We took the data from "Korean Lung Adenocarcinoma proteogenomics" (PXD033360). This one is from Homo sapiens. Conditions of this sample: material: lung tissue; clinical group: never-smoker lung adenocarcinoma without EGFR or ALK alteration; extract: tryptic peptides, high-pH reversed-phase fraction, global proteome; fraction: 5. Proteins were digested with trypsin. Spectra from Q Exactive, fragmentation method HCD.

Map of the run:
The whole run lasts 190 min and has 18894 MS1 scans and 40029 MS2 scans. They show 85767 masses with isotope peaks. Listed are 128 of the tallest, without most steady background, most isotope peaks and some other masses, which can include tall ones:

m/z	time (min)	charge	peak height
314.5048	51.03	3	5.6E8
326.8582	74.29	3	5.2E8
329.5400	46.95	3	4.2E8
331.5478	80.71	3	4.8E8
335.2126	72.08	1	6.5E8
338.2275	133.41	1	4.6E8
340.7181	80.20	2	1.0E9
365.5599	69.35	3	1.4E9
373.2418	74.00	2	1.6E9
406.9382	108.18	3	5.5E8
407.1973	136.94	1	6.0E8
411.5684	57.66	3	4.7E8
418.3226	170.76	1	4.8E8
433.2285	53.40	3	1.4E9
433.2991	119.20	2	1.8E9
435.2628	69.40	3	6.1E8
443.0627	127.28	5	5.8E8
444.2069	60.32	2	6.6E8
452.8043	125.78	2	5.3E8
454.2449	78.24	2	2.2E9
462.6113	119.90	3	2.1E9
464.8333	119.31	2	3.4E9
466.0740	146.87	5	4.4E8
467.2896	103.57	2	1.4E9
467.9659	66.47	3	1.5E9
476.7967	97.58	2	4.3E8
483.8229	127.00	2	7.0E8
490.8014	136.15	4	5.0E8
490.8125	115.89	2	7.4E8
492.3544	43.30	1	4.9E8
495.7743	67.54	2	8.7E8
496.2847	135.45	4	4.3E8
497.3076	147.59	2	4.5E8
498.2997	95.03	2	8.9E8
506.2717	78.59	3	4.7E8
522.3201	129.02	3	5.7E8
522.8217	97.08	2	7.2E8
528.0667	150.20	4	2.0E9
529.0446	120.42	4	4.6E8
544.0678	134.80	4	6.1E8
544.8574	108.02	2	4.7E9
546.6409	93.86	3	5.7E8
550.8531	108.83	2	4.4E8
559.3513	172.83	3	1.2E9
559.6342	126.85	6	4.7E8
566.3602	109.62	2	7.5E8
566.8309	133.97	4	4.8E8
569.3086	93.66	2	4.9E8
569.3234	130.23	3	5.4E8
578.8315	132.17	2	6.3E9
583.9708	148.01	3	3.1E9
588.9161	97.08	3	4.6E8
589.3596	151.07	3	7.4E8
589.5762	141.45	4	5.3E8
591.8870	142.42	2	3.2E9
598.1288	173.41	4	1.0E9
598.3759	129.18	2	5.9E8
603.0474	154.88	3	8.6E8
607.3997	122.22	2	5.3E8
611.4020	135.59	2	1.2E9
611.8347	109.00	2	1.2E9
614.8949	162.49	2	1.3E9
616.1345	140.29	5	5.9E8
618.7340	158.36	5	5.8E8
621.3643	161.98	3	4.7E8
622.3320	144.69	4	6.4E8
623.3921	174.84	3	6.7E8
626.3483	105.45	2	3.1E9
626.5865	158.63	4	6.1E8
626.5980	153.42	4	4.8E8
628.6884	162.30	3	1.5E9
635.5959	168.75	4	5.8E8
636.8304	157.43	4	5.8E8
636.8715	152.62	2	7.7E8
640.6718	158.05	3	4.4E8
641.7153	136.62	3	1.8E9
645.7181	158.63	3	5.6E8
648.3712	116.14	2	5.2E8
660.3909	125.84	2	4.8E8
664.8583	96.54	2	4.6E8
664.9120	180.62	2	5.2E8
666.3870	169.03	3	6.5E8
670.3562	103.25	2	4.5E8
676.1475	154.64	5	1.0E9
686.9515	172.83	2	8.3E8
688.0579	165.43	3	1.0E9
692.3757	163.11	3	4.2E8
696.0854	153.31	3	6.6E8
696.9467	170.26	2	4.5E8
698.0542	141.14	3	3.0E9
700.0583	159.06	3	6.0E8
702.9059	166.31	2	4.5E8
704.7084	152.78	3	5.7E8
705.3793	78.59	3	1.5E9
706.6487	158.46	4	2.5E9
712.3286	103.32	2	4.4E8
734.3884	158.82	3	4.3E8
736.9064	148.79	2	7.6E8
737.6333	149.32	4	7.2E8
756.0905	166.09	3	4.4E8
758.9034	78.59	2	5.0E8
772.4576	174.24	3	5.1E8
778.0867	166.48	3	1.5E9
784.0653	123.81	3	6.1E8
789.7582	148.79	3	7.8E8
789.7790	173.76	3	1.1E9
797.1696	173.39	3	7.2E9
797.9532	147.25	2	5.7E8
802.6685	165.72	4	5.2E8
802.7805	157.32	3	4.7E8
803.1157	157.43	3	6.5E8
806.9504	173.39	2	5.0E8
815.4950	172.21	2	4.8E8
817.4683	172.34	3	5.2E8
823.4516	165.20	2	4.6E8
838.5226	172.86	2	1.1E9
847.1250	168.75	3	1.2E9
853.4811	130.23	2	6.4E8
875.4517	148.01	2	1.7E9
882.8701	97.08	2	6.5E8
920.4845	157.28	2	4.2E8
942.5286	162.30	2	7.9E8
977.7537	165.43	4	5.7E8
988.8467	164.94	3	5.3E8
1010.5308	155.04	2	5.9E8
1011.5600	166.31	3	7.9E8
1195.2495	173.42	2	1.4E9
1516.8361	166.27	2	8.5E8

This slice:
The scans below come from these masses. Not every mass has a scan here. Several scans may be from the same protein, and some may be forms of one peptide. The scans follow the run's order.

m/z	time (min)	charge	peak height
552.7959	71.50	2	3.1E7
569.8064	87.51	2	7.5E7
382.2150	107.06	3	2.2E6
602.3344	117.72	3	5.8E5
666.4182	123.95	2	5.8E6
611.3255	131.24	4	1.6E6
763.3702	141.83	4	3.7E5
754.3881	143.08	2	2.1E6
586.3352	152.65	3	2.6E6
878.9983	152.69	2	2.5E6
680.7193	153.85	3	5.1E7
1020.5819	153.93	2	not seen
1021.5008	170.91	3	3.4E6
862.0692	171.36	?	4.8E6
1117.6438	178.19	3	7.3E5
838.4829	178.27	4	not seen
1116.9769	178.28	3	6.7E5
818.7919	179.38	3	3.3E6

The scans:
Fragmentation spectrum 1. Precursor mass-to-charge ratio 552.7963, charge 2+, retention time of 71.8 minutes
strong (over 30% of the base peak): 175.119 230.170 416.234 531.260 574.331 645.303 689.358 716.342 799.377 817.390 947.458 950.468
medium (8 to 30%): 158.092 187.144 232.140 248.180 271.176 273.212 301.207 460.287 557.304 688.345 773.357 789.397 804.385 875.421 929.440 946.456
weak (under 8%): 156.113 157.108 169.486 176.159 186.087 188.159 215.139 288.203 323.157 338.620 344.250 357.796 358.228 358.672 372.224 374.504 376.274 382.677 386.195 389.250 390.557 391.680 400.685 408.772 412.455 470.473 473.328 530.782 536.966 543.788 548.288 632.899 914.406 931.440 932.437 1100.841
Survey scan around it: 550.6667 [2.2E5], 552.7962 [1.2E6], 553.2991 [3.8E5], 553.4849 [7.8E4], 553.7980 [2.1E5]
Top hit: (tmt)-ADDNATIR
How sure: near certain, 99%
Could also be: none
From: Eukaryotic translation initiation factor 3 subunit G (EIF3G, O75821)
Assignments:
| m/z | ion |
|---|---|
| 157.108 | y1-H2O |
| 158.092 | y1-NH3 |
| 175.119 | y1 |
| 186.087 | internal NA |
| 187.144 | internal TI-CO |
| 215.139 | internal TI |
| 230.170 | cleaved tag |
| 271.176 | y2-NH3 |
| 273.212 | a1 |
| 288.203 | y2 |
| 301.207 | b1 |
| 372.224 | y3-NH3 |
| 389.250 | y3 |
| 416.234 | b2 |
| 460.287 | y4 |
| 531.260 | b3 |
| 543.788 | p-H2O++ |
| 557.304 | y5-NH3 |
| 574.331 | y5 |
| 645.303 | b4 |
| 688.345 | a5 |
| 689.358 | y6 |
| 716.342 | b5 |
| 789.397 | a6 |
| 799.377 | b6-H2O |
| 804.385 | y7 |
| 817.390 | b6 |

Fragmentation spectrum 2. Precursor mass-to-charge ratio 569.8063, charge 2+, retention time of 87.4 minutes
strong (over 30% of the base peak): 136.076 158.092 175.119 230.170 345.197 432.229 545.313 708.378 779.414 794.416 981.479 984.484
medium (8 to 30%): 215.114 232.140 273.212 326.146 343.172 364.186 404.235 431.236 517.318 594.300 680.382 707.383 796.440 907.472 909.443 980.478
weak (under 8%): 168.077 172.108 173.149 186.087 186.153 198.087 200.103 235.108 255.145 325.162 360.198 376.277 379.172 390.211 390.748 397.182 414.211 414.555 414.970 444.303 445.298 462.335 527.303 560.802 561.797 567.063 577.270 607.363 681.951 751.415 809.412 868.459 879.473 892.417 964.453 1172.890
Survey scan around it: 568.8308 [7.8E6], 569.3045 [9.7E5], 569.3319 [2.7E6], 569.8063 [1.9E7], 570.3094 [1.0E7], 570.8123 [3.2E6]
Top hit: (tmt)-DSLYAQGR
How sure: near certain, 99%
Could also be: none
From: Ribosomal protein eL42-like (RPL36AL, Q969Q0)
Assignments:
| m/z | ion |
|---|---|
| 136.076 | Imm-Y |
| 158.092 | y1-NH3 |
| 172.108 | internal AQ-CO |
| 175.119 | y1 |
| 186.087 | internal QG |
| 200.103 | internal AQ |
| 215.114 | y2-NH3 |
| 230.170 | cleaved tag |
| 232.140 | y2 |
| 235.108 | internal YA |
| 343.172 | y3-NH3 |
| 345.197 | b1 |
| 360.198 | y3 |
| 364.186 | internal SLY |
| 404.235 | a2 |
| 431.236 | y4 |
| 432.229 | b2 |
| 517.318 | a3 |
| 527.303 | b3-H2O |
| 545.313 | b3 |
| 560.802 | p-H2O++ |
| 577.270 | y5-NH3 |
| 594.300 | y5 |
| 680.382 | a4 |
| 707.383 | y6 |
| 708.378 | b4 |
| 751.415 | a5 |
| 779.414 | b5 |
| 794.416 | y7 |
| 879.473 | a6 |
| 907.472 | b6 |

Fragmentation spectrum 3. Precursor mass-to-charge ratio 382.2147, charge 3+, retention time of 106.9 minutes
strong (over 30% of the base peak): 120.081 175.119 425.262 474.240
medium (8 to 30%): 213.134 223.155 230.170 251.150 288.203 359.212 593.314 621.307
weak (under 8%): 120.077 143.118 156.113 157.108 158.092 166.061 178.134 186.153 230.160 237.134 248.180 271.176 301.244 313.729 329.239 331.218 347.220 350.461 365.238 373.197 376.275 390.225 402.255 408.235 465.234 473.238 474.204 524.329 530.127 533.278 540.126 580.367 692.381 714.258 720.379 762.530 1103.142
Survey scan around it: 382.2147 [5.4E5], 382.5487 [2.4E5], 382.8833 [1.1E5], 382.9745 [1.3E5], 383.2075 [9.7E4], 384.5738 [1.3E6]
Top hit: (tmt)-EDFVHLR
How sure: near certain, 99%
Could also be: none
From: Cystatin-B (CSTB, P04080)
Assignments:
| m/z | ion |
|---|---|
| 120.081 | Imm-F |
| 157.108 | y1-H2O |
| 158.092 | y1-NH3 |
| 175.119 | y1 |
| 213.134 | y3++ |
| 223.155 | internal HL-CO |
| 230.170 | cleaved tag |
| 237.134 | internal VH |
| 251.150 | internal HL |
| 271.176 | y2-NH3 |
| 288.203 | y2 |
| 331.218 | a1 |
| 359.212 | b1 |
| 408.235 | y3-NH3 |
| 425.262 | y3 |
| 474.240 | b2 |
| 524.329 | y4 |
| 593.314 | a3 |
| 621.307 | b3 |
| 692.381 | a4 |
| 720.379 | b4 |

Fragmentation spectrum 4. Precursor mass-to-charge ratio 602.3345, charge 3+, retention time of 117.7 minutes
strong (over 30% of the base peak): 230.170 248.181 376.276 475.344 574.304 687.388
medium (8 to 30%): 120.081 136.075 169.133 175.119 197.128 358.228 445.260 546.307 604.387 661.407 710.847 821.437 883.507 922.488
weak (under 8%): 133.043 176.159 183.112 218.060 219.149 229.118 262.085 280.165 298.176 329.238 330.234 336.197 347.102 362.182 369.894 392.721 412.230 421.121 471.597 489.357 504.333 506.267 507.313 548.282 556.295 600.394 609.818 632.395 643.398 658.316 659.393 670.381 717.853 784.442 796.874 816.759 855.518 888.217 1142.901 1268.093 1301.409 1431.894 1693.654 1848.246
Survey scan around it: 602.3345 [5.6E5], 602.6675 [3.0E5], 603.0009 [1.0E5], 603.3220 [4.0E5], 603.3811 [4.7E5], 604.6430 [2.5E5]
Top hit: (tmt)-QSELPVTC(cam)GEVK(tmt)
How sure: near certain, 99%
Could also be: none
From: Nuclear autoantigen Sp-100 (SP100, P23497)
Assignments:
| m/z | ion |
|---|---|
| 133.043 | Imm-C(cam) |
| 169.133 | internal PV-CO |
| 197.128 | internal PV |
| 218.060 | internal C(cam)G |
| 229.118 | internal EV |
| 230.170 | cleaved tag |
| 262.085 | internal TC(cam) |
| 280.165 | internal PVT-H2O |
| 298.176 | internal PVT |
| 330.234 | a1 |
| 347.102 | internal C(cam)GE |
| 358.228 | b1 |
| 376.276 | y1 |
| 445.260 | b2 |
| 475.344 | y2 |
| 546.307 | a3 |
| 556.295 | b3-H2O |
| 574.304 | b3 |
| 604.387 | y3 |
| 643.398 | y4-H2O |
| 659.393 | a4 |
| 661.407 | y4 |
| 687.388 | b4 |
| 784.442 | b5 |
| 821.437 | y5 |
| 855.518 | a6 |
| 883.507 | b6 |
| 922.488 | y6 |

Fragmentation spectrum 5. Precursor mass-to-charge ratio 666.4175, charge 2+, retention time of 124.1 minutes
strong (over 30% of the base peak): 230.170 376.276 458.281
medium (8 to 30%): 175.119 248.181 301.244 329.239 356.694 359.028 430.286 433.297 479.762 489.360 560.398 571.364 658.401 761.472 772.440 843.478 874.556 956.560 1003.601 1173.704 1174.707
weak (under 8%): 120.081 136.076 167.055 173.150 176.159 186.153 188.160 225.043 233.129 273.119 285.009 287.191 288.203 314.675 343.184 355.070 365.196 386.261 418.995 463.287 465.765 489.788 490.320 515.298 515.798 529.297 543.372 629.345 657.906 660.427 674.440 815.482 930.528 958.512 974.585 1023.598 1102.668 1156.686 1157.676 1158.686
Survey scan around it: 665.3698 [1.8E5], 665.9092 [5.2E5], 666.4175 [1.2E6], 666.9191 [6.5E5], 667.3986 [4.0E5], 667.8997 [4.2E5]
Top hit: (tmt)-VEISNAIK(tmt)
How sure: near certain, 99%
Could also be: none
From: Nuclear autoantigen Sp-100 (SP100, P23497)
Assignments:
| m/z | ion |
|---|---|
| 230.170 | cleaved tag |
| 273.119 | internal SNA |
| 301.244 | a1 |
| 329.239 | b1 |
| 376.276 | y1 |
| 430.286 | a2 |
| 458.281 | b2 |
| 489.360 | y2 |
| 543.372 | a3 |
| 560.398 | y3 |
| 571.364 | b3 |
| 657.906 | p-NH3++ |
| 658.401 | b4 |
| 674.440 | y4 |
| 761.472 | y5 |
| 772.440 | b5 |
| 815.482 | a6 |
| 843.478 | b6 |
| 874.556 | y6 |
| 956.560 | b7 |
| 1003.601 | y7 |

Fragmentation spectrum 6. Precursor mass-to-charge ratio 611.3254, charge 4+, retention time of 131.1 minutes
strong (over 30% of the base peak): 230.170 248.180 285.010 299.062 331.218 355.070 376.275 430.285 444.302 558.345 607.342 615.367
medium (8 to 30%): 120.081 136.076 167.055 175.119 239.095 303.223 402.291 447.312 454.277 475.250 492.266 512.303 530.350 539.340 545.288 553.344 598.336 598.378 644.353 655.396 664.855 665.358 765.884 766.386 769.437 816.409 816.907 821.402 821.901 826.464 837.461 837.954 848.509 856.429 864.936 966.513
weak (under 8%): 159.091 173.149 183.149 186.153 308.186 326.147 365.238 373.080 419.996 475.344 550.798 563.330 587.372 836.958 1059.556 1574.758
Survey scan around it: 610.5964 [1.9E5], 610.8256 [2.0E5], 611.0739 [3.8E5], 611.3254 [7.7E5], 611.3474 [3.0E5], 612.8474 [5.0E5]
Top hit: (tmt)-TVQGPPTSDDIFEREYK(tmt) at M+2
How sure: near certain, 99%
Could also be: none
From: Ornithine aminotransferase, mitochondrial (OAT, P04181)
Assignments:
| m/z | ion |
|---|---|
| 120.081 | Imm-F |
| 136.076 | Imm-Y |
| 230.170 | cleaved tag |
| 303.223 | a1 |
| 331.218 | b1 |
| 376.275 | y1 |
| 402.291 | a2 |
| 430.285 | b2 |
| 530.350 | a3 |
| 539.340 | y2 |
| 550.798 | y6++ |
| 558.345 | b3 |
| 587.372 | a4 |
| 598.336 | b4-NH3 |
| 607.342 | y7++ |
| 615.367 | b4 |
| 664.855 | y8++ |
| 665.358 | y8++ iso1 |
| 765.884 | y10++ |
| 766.386 | y10++ iso1 |
| 816.409 | y11++ |
| 816.907 | y11++ iso1 |
| 856.429 | y12-NH3++ |
| 864.936 | y12++ |

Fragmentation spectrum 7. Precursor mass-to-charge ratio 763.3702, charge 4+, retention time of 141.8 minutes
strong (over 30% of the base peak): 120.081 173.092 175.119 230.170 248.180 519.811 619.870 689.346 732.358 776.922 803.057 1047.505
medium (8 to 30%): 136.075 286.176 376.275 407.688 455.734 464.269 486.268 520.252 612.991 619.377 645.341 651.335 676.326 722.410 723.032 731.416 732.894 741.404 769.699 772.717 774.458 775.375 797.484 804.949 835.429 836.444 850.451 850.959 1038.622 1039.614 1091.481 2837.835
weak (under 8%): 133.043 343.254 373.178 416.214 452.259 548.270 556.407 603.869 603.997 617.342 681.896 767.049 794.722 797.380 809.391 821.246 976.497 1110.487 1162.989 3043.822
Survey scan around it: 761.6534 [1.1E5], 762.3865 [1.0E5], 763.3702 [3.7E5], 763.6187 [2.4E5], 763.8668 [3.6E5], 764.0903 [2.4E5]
Top hit: none found

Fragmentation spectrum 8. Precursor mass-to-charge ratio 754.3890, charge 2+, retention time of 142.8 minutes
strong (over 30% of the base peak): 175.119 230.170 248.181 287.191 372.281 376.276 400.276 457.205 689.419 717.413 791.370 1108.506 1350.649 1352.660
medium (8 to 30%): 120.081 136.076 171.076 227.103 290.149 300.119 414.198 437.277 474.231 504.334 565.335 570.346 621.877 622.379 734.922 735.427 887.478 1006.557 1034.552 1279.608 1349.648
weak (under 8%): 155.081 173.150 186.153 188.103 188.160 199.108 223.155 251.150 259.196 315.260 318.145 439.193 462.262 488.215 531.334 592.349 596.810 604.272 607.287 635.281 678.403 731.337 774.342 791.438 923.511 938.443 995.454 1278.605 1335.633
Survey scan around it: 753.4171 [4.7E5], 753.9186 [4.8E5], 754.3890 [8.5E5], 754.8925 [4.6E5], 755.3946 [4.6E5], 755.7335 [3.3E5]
Top hit: (tmt)-GLP(ox)GFP(ox)GFP(ox)GER
How sure: likely, 75%
Could also be: none
From: Collagen alpha-4(IV) chain (COL4A4, P53420), if the peptide is right
Assignments:
| m/z | ion |
|---|---|
| 120.081 | Imm-F |
| 171.076 | internal P(ox)G |
| 175.119 | y1 |
| 230.170 | cleaved tag |
| 259.196 | a1 |
| 287.191 | b1 |
| 300.119 | internal P(ox)GE |
| 318.145 | internal P(ox)GF |
| 372.281 | a2 |
| 400.276 | b2 |
| 457.205 | y4-NH3 |
| 474.231 | y4 |
| 488.215 | internal P(ox)GFP(ox)G |
| 570.346 | b4 |
| 604.272 | y5-NH3 |
| 635.281 | internal P(ox)GFP(ox)GF |
| 689.419 | a5 |
| 717.413 | b5 |
| 774.342 | y7-NH3 |
| 791.370 | y7 |
| 887.478 | b7 |
| 938.443 | y8 |
| 995.454 | y9 |
| 1006.557 | a8 |
| 1034.552 | b8 |
| 1108.506 | y10 |

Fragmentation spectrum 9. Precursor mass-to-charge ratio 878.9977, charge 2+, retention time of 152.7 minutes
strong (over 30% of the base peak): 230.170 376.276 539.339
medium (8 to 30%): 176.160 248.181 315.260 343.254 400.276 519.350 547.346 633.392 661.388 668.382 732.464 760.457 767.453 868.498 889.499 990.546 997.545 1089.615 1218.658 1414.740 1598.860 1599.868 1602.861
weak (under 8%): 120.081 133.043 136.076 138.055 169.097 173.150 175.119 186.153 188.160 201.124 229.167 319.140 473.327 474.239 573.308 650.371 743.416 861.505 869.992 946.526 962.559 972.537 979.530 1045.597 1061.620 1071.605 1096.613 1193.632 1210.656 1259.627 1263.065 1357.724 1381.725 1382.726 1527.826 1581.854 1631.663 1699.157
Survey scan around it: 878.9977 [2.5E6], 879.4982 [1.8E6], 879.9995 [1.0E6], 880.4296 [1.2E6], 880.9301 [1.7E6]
Top hit: (tmt)-IGFNVETVEYK(tmt)
How sure: near certain, 99%
Could also be: none
From: ADP-ribosylation factor 4 (ARF4, P18085) (or a close relative)
Assignments:
| m/z | ion |
|---|---|
| 120.081 | Imm-F |
| 136.076 | Imm-Y |
| 201.124 | internal TV |
| 230.170 | cleaved tag |
| 315.260 | a1 |
| 319.140 | internal GFN |
| 343.254 | b1 |
| 376.276 | y1 |
| 400.276 | b2 |
| 519.350 | a3 |
| 539.339 | y2 |
| 547.346 | b3 |
| 633.392 | a4 |
| 650.371 | y3-H2O |
| 661.388 | b4 |
| 668.382 | y3 |
| 732.464 | a5 |
| 760.457 | b5 |
| 767.453 | y4 |
| 861.505 | a6 |
| 868.498 | y5 |
| 869.992 | p-H2O++ |
| 889.499 | b6 |
| 962.559 | a7 |
| 972.537 | b7-H2O |
| 979.530 | y6-H2O |
| 990.546 | b7 |
| 997.545 | y6 |
| 1061.620 | a8 |
| 1071.605 | b8-H2O |
| 1089.615 | b8 |
| 1096.613 | y7 |
| 1193.632 | y8-NH3 |
| 1210.656 | y8 |
| 1218.658 | b9 |
| 1357.724 | y9 |
| 1381.725 | b10 |
| 1382.726 | b10 iso1 |
| 1414.740 | y10 |

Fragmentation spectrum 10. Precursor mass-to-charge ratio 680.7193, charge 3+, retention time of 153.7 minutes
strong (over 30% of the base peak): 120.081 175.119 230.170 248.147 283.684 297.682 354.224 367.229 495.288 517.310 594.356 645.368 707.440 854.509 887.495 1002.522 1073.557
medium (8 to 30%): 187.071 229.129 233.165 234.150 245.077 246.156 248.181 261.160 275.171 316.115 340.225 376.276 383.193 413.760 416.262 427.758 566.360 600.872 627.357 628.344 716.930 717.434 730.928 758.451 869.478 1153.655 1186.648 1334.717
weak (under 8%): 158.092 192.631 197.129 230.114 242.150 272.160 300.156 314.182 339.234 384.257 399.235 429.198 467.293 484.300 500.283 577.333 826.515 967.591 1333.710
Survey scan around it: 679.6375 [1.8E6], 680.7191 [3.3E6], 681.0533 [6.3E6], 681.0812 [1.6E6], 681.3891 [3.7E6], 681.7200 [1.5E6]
Top hit: (tmt)-HQVLFIADEIQTGLAR
How sure: near certain, 99%
Could also be: none
From: Ornithine aminotransferase, mitochondrial (OAT, P04181)
Assignments:
| m/z | ion |
|---|---|
| 120.081 | Imm-F |
| 158.092 | y1-NH3 |
| 175.119 | y1 |
| 187.071 | internal AD |
| 229.129 | y2-NH3 |
| 230.114 | internal QT |
| 230.170 | cleaved tag |
| 233.165 | internal LF-CO |
| 242.150 | internal IQ |
| 245.077 | internal DE |
| 246.156 | y2 |
| 248.147 | b2++ |
| 261.160 | internal LF |
| 272.160 | internal TGL |
| 297.682 | b3++ |
| 300.156 | internal IAD |
| 314.182 | y6-H2O++ |
| 316.115 | internal ADE |
| 339.234 | a1 |
| 354.224 | b4++ |
| 367.229 | b1 |
| 399.235 | y4-NH3 |
| 416.262 | y4 |
| 427.758 | b5++ |
| 429.198 | internal IADE |
| 467.293 | a2 |
| 484.300 | b6++ |
| 495.288 | b2 |
| 500.283 | y5-NH3 |
| 517.310 | y5 |
| 566.360 | a3 |
| 577.333 | b8++ |
| 594.356 | b3 |
| 627.357 | y6-H2O |
| 628.344 | y6-NH3 |
| 645.368 | y6 |
| 707.440 | b4 |
| 758.451 | y7 |
| 826.515 | a5 |
| 854.509 | b5 |
| 869.478 | y8-H2O |
| 887.495 | y8 |
| 967.591 | b6 |
| 1002.522 | y9 |
| 1073.557 | y10 |
| 1153.655 | b8 |
| 1186.648 | y11 |
| 1333.710 | y12 |
| 1334.717 | y12 iso1 |

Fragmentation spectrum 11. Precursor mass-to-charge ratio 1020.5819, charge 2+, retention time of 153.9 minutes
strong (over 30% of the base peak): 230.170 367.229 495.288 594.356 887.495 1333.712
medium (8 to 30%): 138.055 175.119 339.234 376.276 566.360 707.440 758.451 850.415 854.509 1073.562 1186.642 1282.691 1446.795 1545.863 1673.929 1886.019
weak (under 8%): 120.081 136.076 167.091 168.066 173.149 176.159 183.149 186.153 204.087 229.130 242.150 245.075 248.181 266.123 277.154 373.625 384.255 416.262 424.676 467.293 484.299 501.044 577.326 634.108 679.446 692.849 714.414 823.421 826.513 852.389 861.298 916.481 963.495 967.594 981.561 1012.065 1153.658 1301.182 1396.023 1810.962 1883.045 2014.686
Same neutral mass as scan 10, at another charge and at about the same time. The peaks in common include that scan's b8++, y1, y4, y7, y8, y10, y11 and y12.
Top hit: (tmt)-HQVLFIADEIQTGLAR
How sure: very likely, 90%
Could also be: none
From: Ornithine aminotransferase, mitochondrial (OAT, P04181)
Assignments:
| m/z | ion |
|---|---|
| 120.081 | Imm-F |
| 175.119 | y1 |
| 229.130 | y2-NH3 |
| 230.170 | cleaved tag |
| 242.150 | internal IQ |
| 245.075 | internal DE |
| 339.234 | a1 |
| 367.229 | b1 |
| 416.262 | y4 |
| 467.293 | a2 |
| 495.288 | b2 |
| 566.360 | a3 |
| 577.326 | b8++ |
| 594.356 | b3 |
| 679.446 | a4 |
| 707.440 | b4 |
| 758.451 | y7 |
| 826.513 | a5 |
| 854.509 | b5 |
| 887.495 | y8 |
| 967.594 | b6 |
| 1012.065 | p-NH3++ |
| 1073.562 | y10 |
| 1153.658 | b8 |
| 1186.642 | y11 |
| 1282.691 | b9 |
| 1333.712 | y12 |
| 1446.795 | y13 |
| 1545.863 | y14 |
| 1673.929 | y15 |

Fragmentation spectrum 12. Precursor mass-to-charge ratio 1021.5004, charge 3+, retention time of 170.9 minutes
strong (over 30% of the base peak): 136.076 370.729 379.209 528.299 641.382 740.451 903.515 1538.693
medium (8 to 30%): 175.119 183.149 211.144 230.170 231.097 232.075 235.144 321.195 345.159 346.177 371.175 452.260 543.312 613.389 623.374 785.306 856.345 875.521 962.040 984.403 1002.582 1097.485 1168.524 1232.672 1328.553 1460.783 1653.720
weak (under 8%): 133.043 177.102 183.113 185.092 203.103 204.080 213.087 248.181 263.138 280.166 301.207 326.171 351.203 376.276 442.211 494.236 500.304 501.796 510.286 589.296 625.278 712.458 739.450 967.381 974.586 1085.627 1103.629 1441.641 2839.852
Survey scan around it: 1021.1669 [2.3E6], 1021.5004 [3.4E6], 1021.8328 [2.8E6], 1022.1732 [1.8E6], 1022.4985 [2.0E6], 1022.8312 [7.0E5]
Top hit: (tmt)-AM(ox)GSIVYVTEIDPIC(cam)ALQAC(cam)MDGFR
How sure: toss-up, 60%
Could also be: (tmt)-AM(ox)GSIVVYTEIDPIC(cam)ALQAC(cam)MDGFR [long shot, 30%]
Two adjacent residues could be the other way round.
From: Adenosylhomocysteinase 3 (AHCYL2, Q96HN2), if the peptide is right
Assignments under the best match:
| m/z | ion |
|---|---|
| 133.043 | Imm-C(cam) |
| 136.076 | Imm-Y |
| 175.119 | y1 |
| 230.170 | cleaved tag |
| 301.207 | b1 |
| 326.171 | internal IDP |
| 345.159 | internal IC(cam)A |
| 371.175 | internal PIC(cam) |
| 379.209 | y3 |
| 442.211 | internal PIC(cam)A |
| 494.236 | y4 |
| 528.299 | b4-CH4SO |
| 625.278 | y5 |
| 641.382 | b5-CH4SO |
| 740.451 | b6-CH4SO |
| 785.306 | y6 |
| 856.345 | y7 |
| 903.515 | b7-CH4SO |
| 967.381 | y8-NH3 |
| 984.403 | y8 |
| 1002.582 | b8-CH4SO |
| 1097.485 | y9 |
| 1103.629 | b9-CH4SO |
| 1168.524 | y10 |
| 1232.672 | b10-CH4SO |
| 1328.553 | y11 |
| 1441.641 | y12 |
| 1460.783 | b12-CH4SO |
| 1538.693 | y13 |
| 1653.720 | y14 |

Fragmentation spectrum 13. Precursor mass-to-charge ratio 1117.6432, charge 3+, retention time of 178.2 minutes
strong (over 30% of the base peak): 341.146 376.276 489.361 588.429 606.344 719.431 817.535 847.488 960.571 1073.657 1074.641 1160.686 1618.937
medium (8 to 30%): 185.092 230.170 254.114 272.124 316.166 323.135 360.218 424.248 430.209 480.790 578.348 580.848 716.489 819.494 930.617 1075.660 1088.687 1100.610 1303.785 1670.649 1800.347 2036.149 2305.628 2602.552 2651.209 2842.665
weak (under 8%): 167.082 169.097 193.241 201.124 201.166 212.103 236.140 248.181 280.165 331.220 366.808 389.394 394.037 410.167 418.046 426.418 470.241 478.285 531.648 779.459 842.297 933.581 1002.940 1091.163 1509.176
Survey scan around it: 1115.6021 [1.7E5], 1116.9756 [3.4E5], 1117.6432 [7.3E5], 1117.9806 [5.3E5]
Top hit: (tmt)-TFQLQLLSPSSSIVPAFNTGTITQVIK(tmt) at M+2
How sure: near certain, 99%
Could also be: none
From: AP-1 complex subunit gamma-1 (AP1G1, O43747)
Assignments:
| m/z | ion |
|---|---|
| 167.082 | internal SP-H2O |
| 169.097 | internal PA |
| 185.092 | internal SP |
| 201.124 | internal LS |
| 230.170 | cleaved tag |
| 254.114 | internal SPS-H2O |
| 272.124 | internal SPS |
| 316.166 | internal PAF |
| 331.220 | b1 |
| 376.276 | y1 |
| 430.209 | internal PAFN |
| 478.285 | b2 |
| 489.361 | y2 |
| 578.348 | a3 |
| 588.429 | y3 |
| 606.344 | b3 |
| 716.489 | y4 |
| 719.431 | b4 |
| 817.535 | y5 |
| 819.494 | a5 |
| 847.488 | b5 |
| 930.617 | y6 |
| 960.571 | b6 |
| 1073.657 | b7 |
| 1088.687 | y8 |
| 1160.686 | b8 |
| 1303.785 | y10 |
| 1618.937 | y13 |

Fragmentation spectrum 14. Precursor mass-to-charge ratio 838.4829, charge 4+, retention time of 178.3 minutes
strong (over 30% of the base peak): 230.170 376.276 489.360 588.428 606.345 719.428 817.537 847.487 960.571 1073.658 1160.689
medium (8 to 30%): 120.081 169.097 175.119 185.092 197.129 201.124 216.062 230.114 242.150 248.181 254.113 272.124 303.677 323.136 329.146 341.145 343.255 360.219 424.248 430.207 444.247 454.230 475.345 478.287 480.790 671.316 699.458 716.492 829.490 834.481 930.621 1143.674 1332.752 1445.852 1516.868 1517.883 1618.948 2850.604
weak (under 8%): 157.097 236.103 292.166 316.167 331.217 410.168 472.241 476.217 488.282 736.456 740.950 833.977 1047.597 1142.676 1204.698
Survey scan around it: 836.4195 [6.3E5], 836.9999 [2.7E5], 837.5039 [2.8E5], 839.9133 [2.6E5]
Top hit: (tmt)-TFQLQLLSPSSSIVPAFNTGTITQVIK(tmt) at M+2
How sure: toss-up, 50%
Could also be: (tmt)-TFQLQLLSPSSSIVPAFN(deam)TGTITQVIK(tmt) at M+1 [toss-up, 50%]
A deamidated peptide is hard to tell from a heavier isotope of the unmodified one.
From: AP-1 complex subunit gamma-1 (AP1G1, O43747)
Assignments under the best match:
| m/z | ion |
|---|---|
| 120.081 | Imm-F |
| 157.097 | internal SP-CO |
| 169.097 | internal PA |
| 185.092 | internal SP |
| 197.129 | internal VP |
| 201.124 | internal LS |
| 230.114 | internal TQ |
| 230.170 | cleaved tag |
| 242.150 | internal QL |
| 254.113 | internal SPS-H2O |
| 272.124 | internal SPS |
| 316.167 | internal PAF |
| 331.217 | b1 |
| 376.276 | y1 |
| 430.207 | internal PAFN |
| 444.247 | internal TITQ |
| 472.241 | internal PSSSI |
| 478.287 | b2 |
| 489.360 | y2 |
| 588.428 | y3 |
| 606.345 | b3 |
| 699.458 | y4-NH3 |
| 716.492 | y4 |
| 719.428 | b4 |
| 817.537 | y5 |
| 847.487 | b5 |
| 930.621 | y6 |
| 960.571 | b6 |
| 1073.658 | b7 |
| 1142.676 | b8-H2O |
| 1143.674 | b8-NH3 |
| 1160.689 | b8 |
| 1618.948 | y13 |

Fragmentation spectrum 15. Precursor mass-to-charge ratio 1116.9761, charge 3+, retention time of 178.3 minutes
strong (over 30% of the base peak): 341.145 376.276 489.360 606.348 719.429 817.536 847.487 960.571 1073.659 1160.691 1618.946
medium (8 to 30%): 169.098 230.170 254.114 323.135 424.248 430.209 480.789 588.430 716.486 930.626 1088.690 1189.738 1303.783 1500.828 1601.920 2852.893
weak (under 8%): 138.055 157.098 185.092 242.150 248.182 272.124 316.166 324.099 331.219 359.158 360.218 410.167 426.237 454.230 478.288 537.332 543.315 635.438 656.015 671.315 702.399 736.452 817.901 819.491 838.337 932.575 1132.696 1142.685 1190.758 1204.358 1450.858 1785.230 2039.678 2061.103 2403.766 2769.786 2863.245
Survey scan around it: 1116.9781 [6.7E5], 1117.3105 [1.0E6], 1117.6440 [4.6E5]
Top hit: (tmt)-TFQLQLLSPSSSIVPAFNTGTITQVIK(tmt)
How sure: near certain, 99%
Could also be: none
From: AP-1 complex subunit gamma-1 (AP1G1, O43747)
Assignments:
| m/z | ion |
|---|---|
| 157.098 | internal SP-CO |
| 169.098 | internal PA |
| 185.092 | internal SP |
| 230.170 | cleaved tag |
| 242.150 | internal QL |
| 254.114 | internal SPS-H2O |
| 272.124 | internal SPS |
| 316.166 | internal PAF |
| 331.219 | b1 |
| 359.158 | internal SPSS |
| 376.276 | y1 |
| 430.209 | internal PAFN |
| 478.288 | b2 |
| 489.360 | y2 |
| 588.430 | y3 |
| 606.348 | b3 |
| 702.399 | b4-NH3 |
| 716.486 | y4 |
| 719.429 | b4 |
| 817.536 | y5 |
| 819.491 | a5 |
| 847.487 | b5 |
| 930.626 | y6 |
| 932.575 | a6 |
| 960.571 | b6 |
| 1073.659 | b7 |
| 1088.690 | y8 |
| 1132.696 | a8 |
| 1142.685 | b8-H2O |
| 1160.691 | b8 |
| 1189.738 | y9 |
| 1303.783 | y10 |
| 1450.858 | y11 |
| 1500.828 | b12-H2O |
| 1601.920 | y13-NH3 |
| 1618.946 | y13 |

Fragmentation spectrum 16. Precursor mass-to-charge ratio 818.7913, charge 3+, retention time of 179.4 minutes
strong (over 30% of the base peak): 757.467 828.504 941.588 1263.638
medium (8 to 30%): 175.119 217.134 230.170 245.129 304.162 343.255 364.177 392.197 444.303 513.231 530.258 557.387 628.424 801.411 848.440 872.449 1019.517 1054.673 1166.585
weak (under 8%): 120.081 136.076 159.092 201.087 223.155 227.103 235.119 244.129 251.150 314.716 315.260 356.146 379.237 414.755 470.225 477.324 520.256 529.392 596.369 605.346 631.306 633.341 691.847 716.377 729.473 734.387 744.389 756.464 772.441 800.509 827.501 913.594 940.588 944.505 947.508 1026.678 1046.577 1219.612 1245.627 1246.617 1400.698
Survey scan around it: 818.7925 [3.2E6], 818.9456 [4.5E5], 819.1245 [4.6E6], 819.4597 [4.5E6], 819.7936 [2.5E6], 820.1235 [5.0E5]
Top hit: (tmt)-ITLAEALLHPFFAGLTPEER
How sure: near certain, 99%
Could also be: none
From: Dual specificity protein kinase CLK3 (CLK3, P49761)
Assignments:
| m/z | ion |
|---|---|
| 120.081 | Imm-F |
| 175.119 | y1 |
| 201.087 | internal AE |
| 217.134 | internal PF-CO |
| 223.155 | internal LH-CO |
| 227.103 | internal PE |
| 230.170 | cleaved tag |
| 235.119 | internal HP |
| 245.129 | internal PF |
| 251.150 | internal LH |
| 304.162 | y2 |
| 315.260 | a1 |
| 343.255 | b1 |
| 356.146 | internal PEE |
| 392.197 | internal PFF |
| 444.303 | b2 |
| 513.231 | y4-NH3 |
| 520.256 | internal PFFAG |
| 529.392 | a3 |
| 530.258 | y4 |
| 557.387 | b3 |
| 596.369 | b9++ |
| 628.424 | b4 |
| 631.306 | y5 |
| 633.341 | internal PFFAGL |
| 691.847 | y12-H2O++ |
| 729.473 | a5 |
| 744.389 | y6 |
| 757.467 | b5 |
| 800.509 | a6 |
| 801.411 | y7 |
| 828.504 | b6 |
| 872.449 | y8 |
| 913.594 | a7 |
| 941.588 | b7 |
| 1019.517 | y9 |
| 1026.678 | a8 |
| 1054.673 | b8 |
| 1166.585 | y10 |
| 1245.627 | y11-H2O |
| 1246.617 | y11-NH3 |
| 1263.638 | y11 |
| 1400.698 | y12 |

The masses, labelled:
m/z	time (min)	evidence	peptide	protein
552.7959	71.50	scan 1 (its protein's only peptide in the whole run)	(tmt)-ADDNATIR	EIF3G (rests on one peptide)
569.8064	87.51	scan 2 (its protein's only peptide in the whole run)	(tmt)-DSLYAQGR	RPL36AL (rests on one peptide)
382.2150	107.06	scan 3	(tmt)-EDFVHLR	CSTB
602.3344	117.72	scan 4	(tmt)-QSELPVTC(cam)GEVK(tmt)	SP100
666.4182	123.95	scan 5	(tmt)-VEISNAIK(tmt)	SP100
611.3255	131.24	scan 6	(tmt)-TVQGPPTSDDIFEREYK(tmt) at M+2	OAT
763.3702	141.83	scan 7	unknown	-
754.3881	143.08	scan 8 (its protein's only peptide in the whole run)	(tmt)-GLP(ox)GFP(ox)GFP(ox)GER (uncertain)	COL4A4, if the peptide is right (rests on one peptide)
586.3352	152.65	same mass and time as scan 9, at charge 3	(tmt)-IGFNVETVEYK(tmt)	ARF4 (or a close relative)
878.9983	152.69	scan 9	(tmt)-IGFNVETVEYK(tmt)	ARF4 (or a close relative)
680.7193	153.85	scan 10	(tmt)-HQVLFIADEIQTGLAR	OAT
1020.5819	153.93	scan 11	(tmt)-HQVLFIADEIQTGLAR	OAT
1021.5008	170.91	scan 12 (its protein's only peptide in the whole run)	(tmt)-AM(ox)GSIVYVTEIDPIC(cam)ALQAC(cam)MDGFR (uncertain)	AHCYL2, if the peptide is right (rests on one peptide)
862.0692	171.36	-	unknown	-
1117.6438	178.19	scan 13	(tmt)-TFQLQLLSPSSSIVPAFNTGTITQVIK(tmt) at M+2	AP1G1
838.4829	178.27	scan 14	(tmt)-TFQLQLLSPSSSIVPAFNTGTITQVIK(tmt) at M+2 (uncertain)	AP1G1
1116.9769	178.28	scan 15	(tmt)-TFQLQLLSPSSSIVPAFNTGTITQVIK(tmt)	AP1G1
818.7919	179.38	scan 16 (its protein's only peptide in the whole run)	(tmt)-ITLAEALLHPFFAGLTPEER	CLK3 (rests on one peptide)

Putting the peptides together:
- Scans 4 and 5: 2 peptides of Nuclear autoantigen Sp-100 (SP100, P23497). These scans cover residues 62-69 and 602-613 of its 879 residues.
- Scans 6, 10 and 11: 2 peptides of Ornithine aminotransferase, mitochondrial (OAT, P04181). These scans cover residues 33-49 and 256-271 of its 439 residues.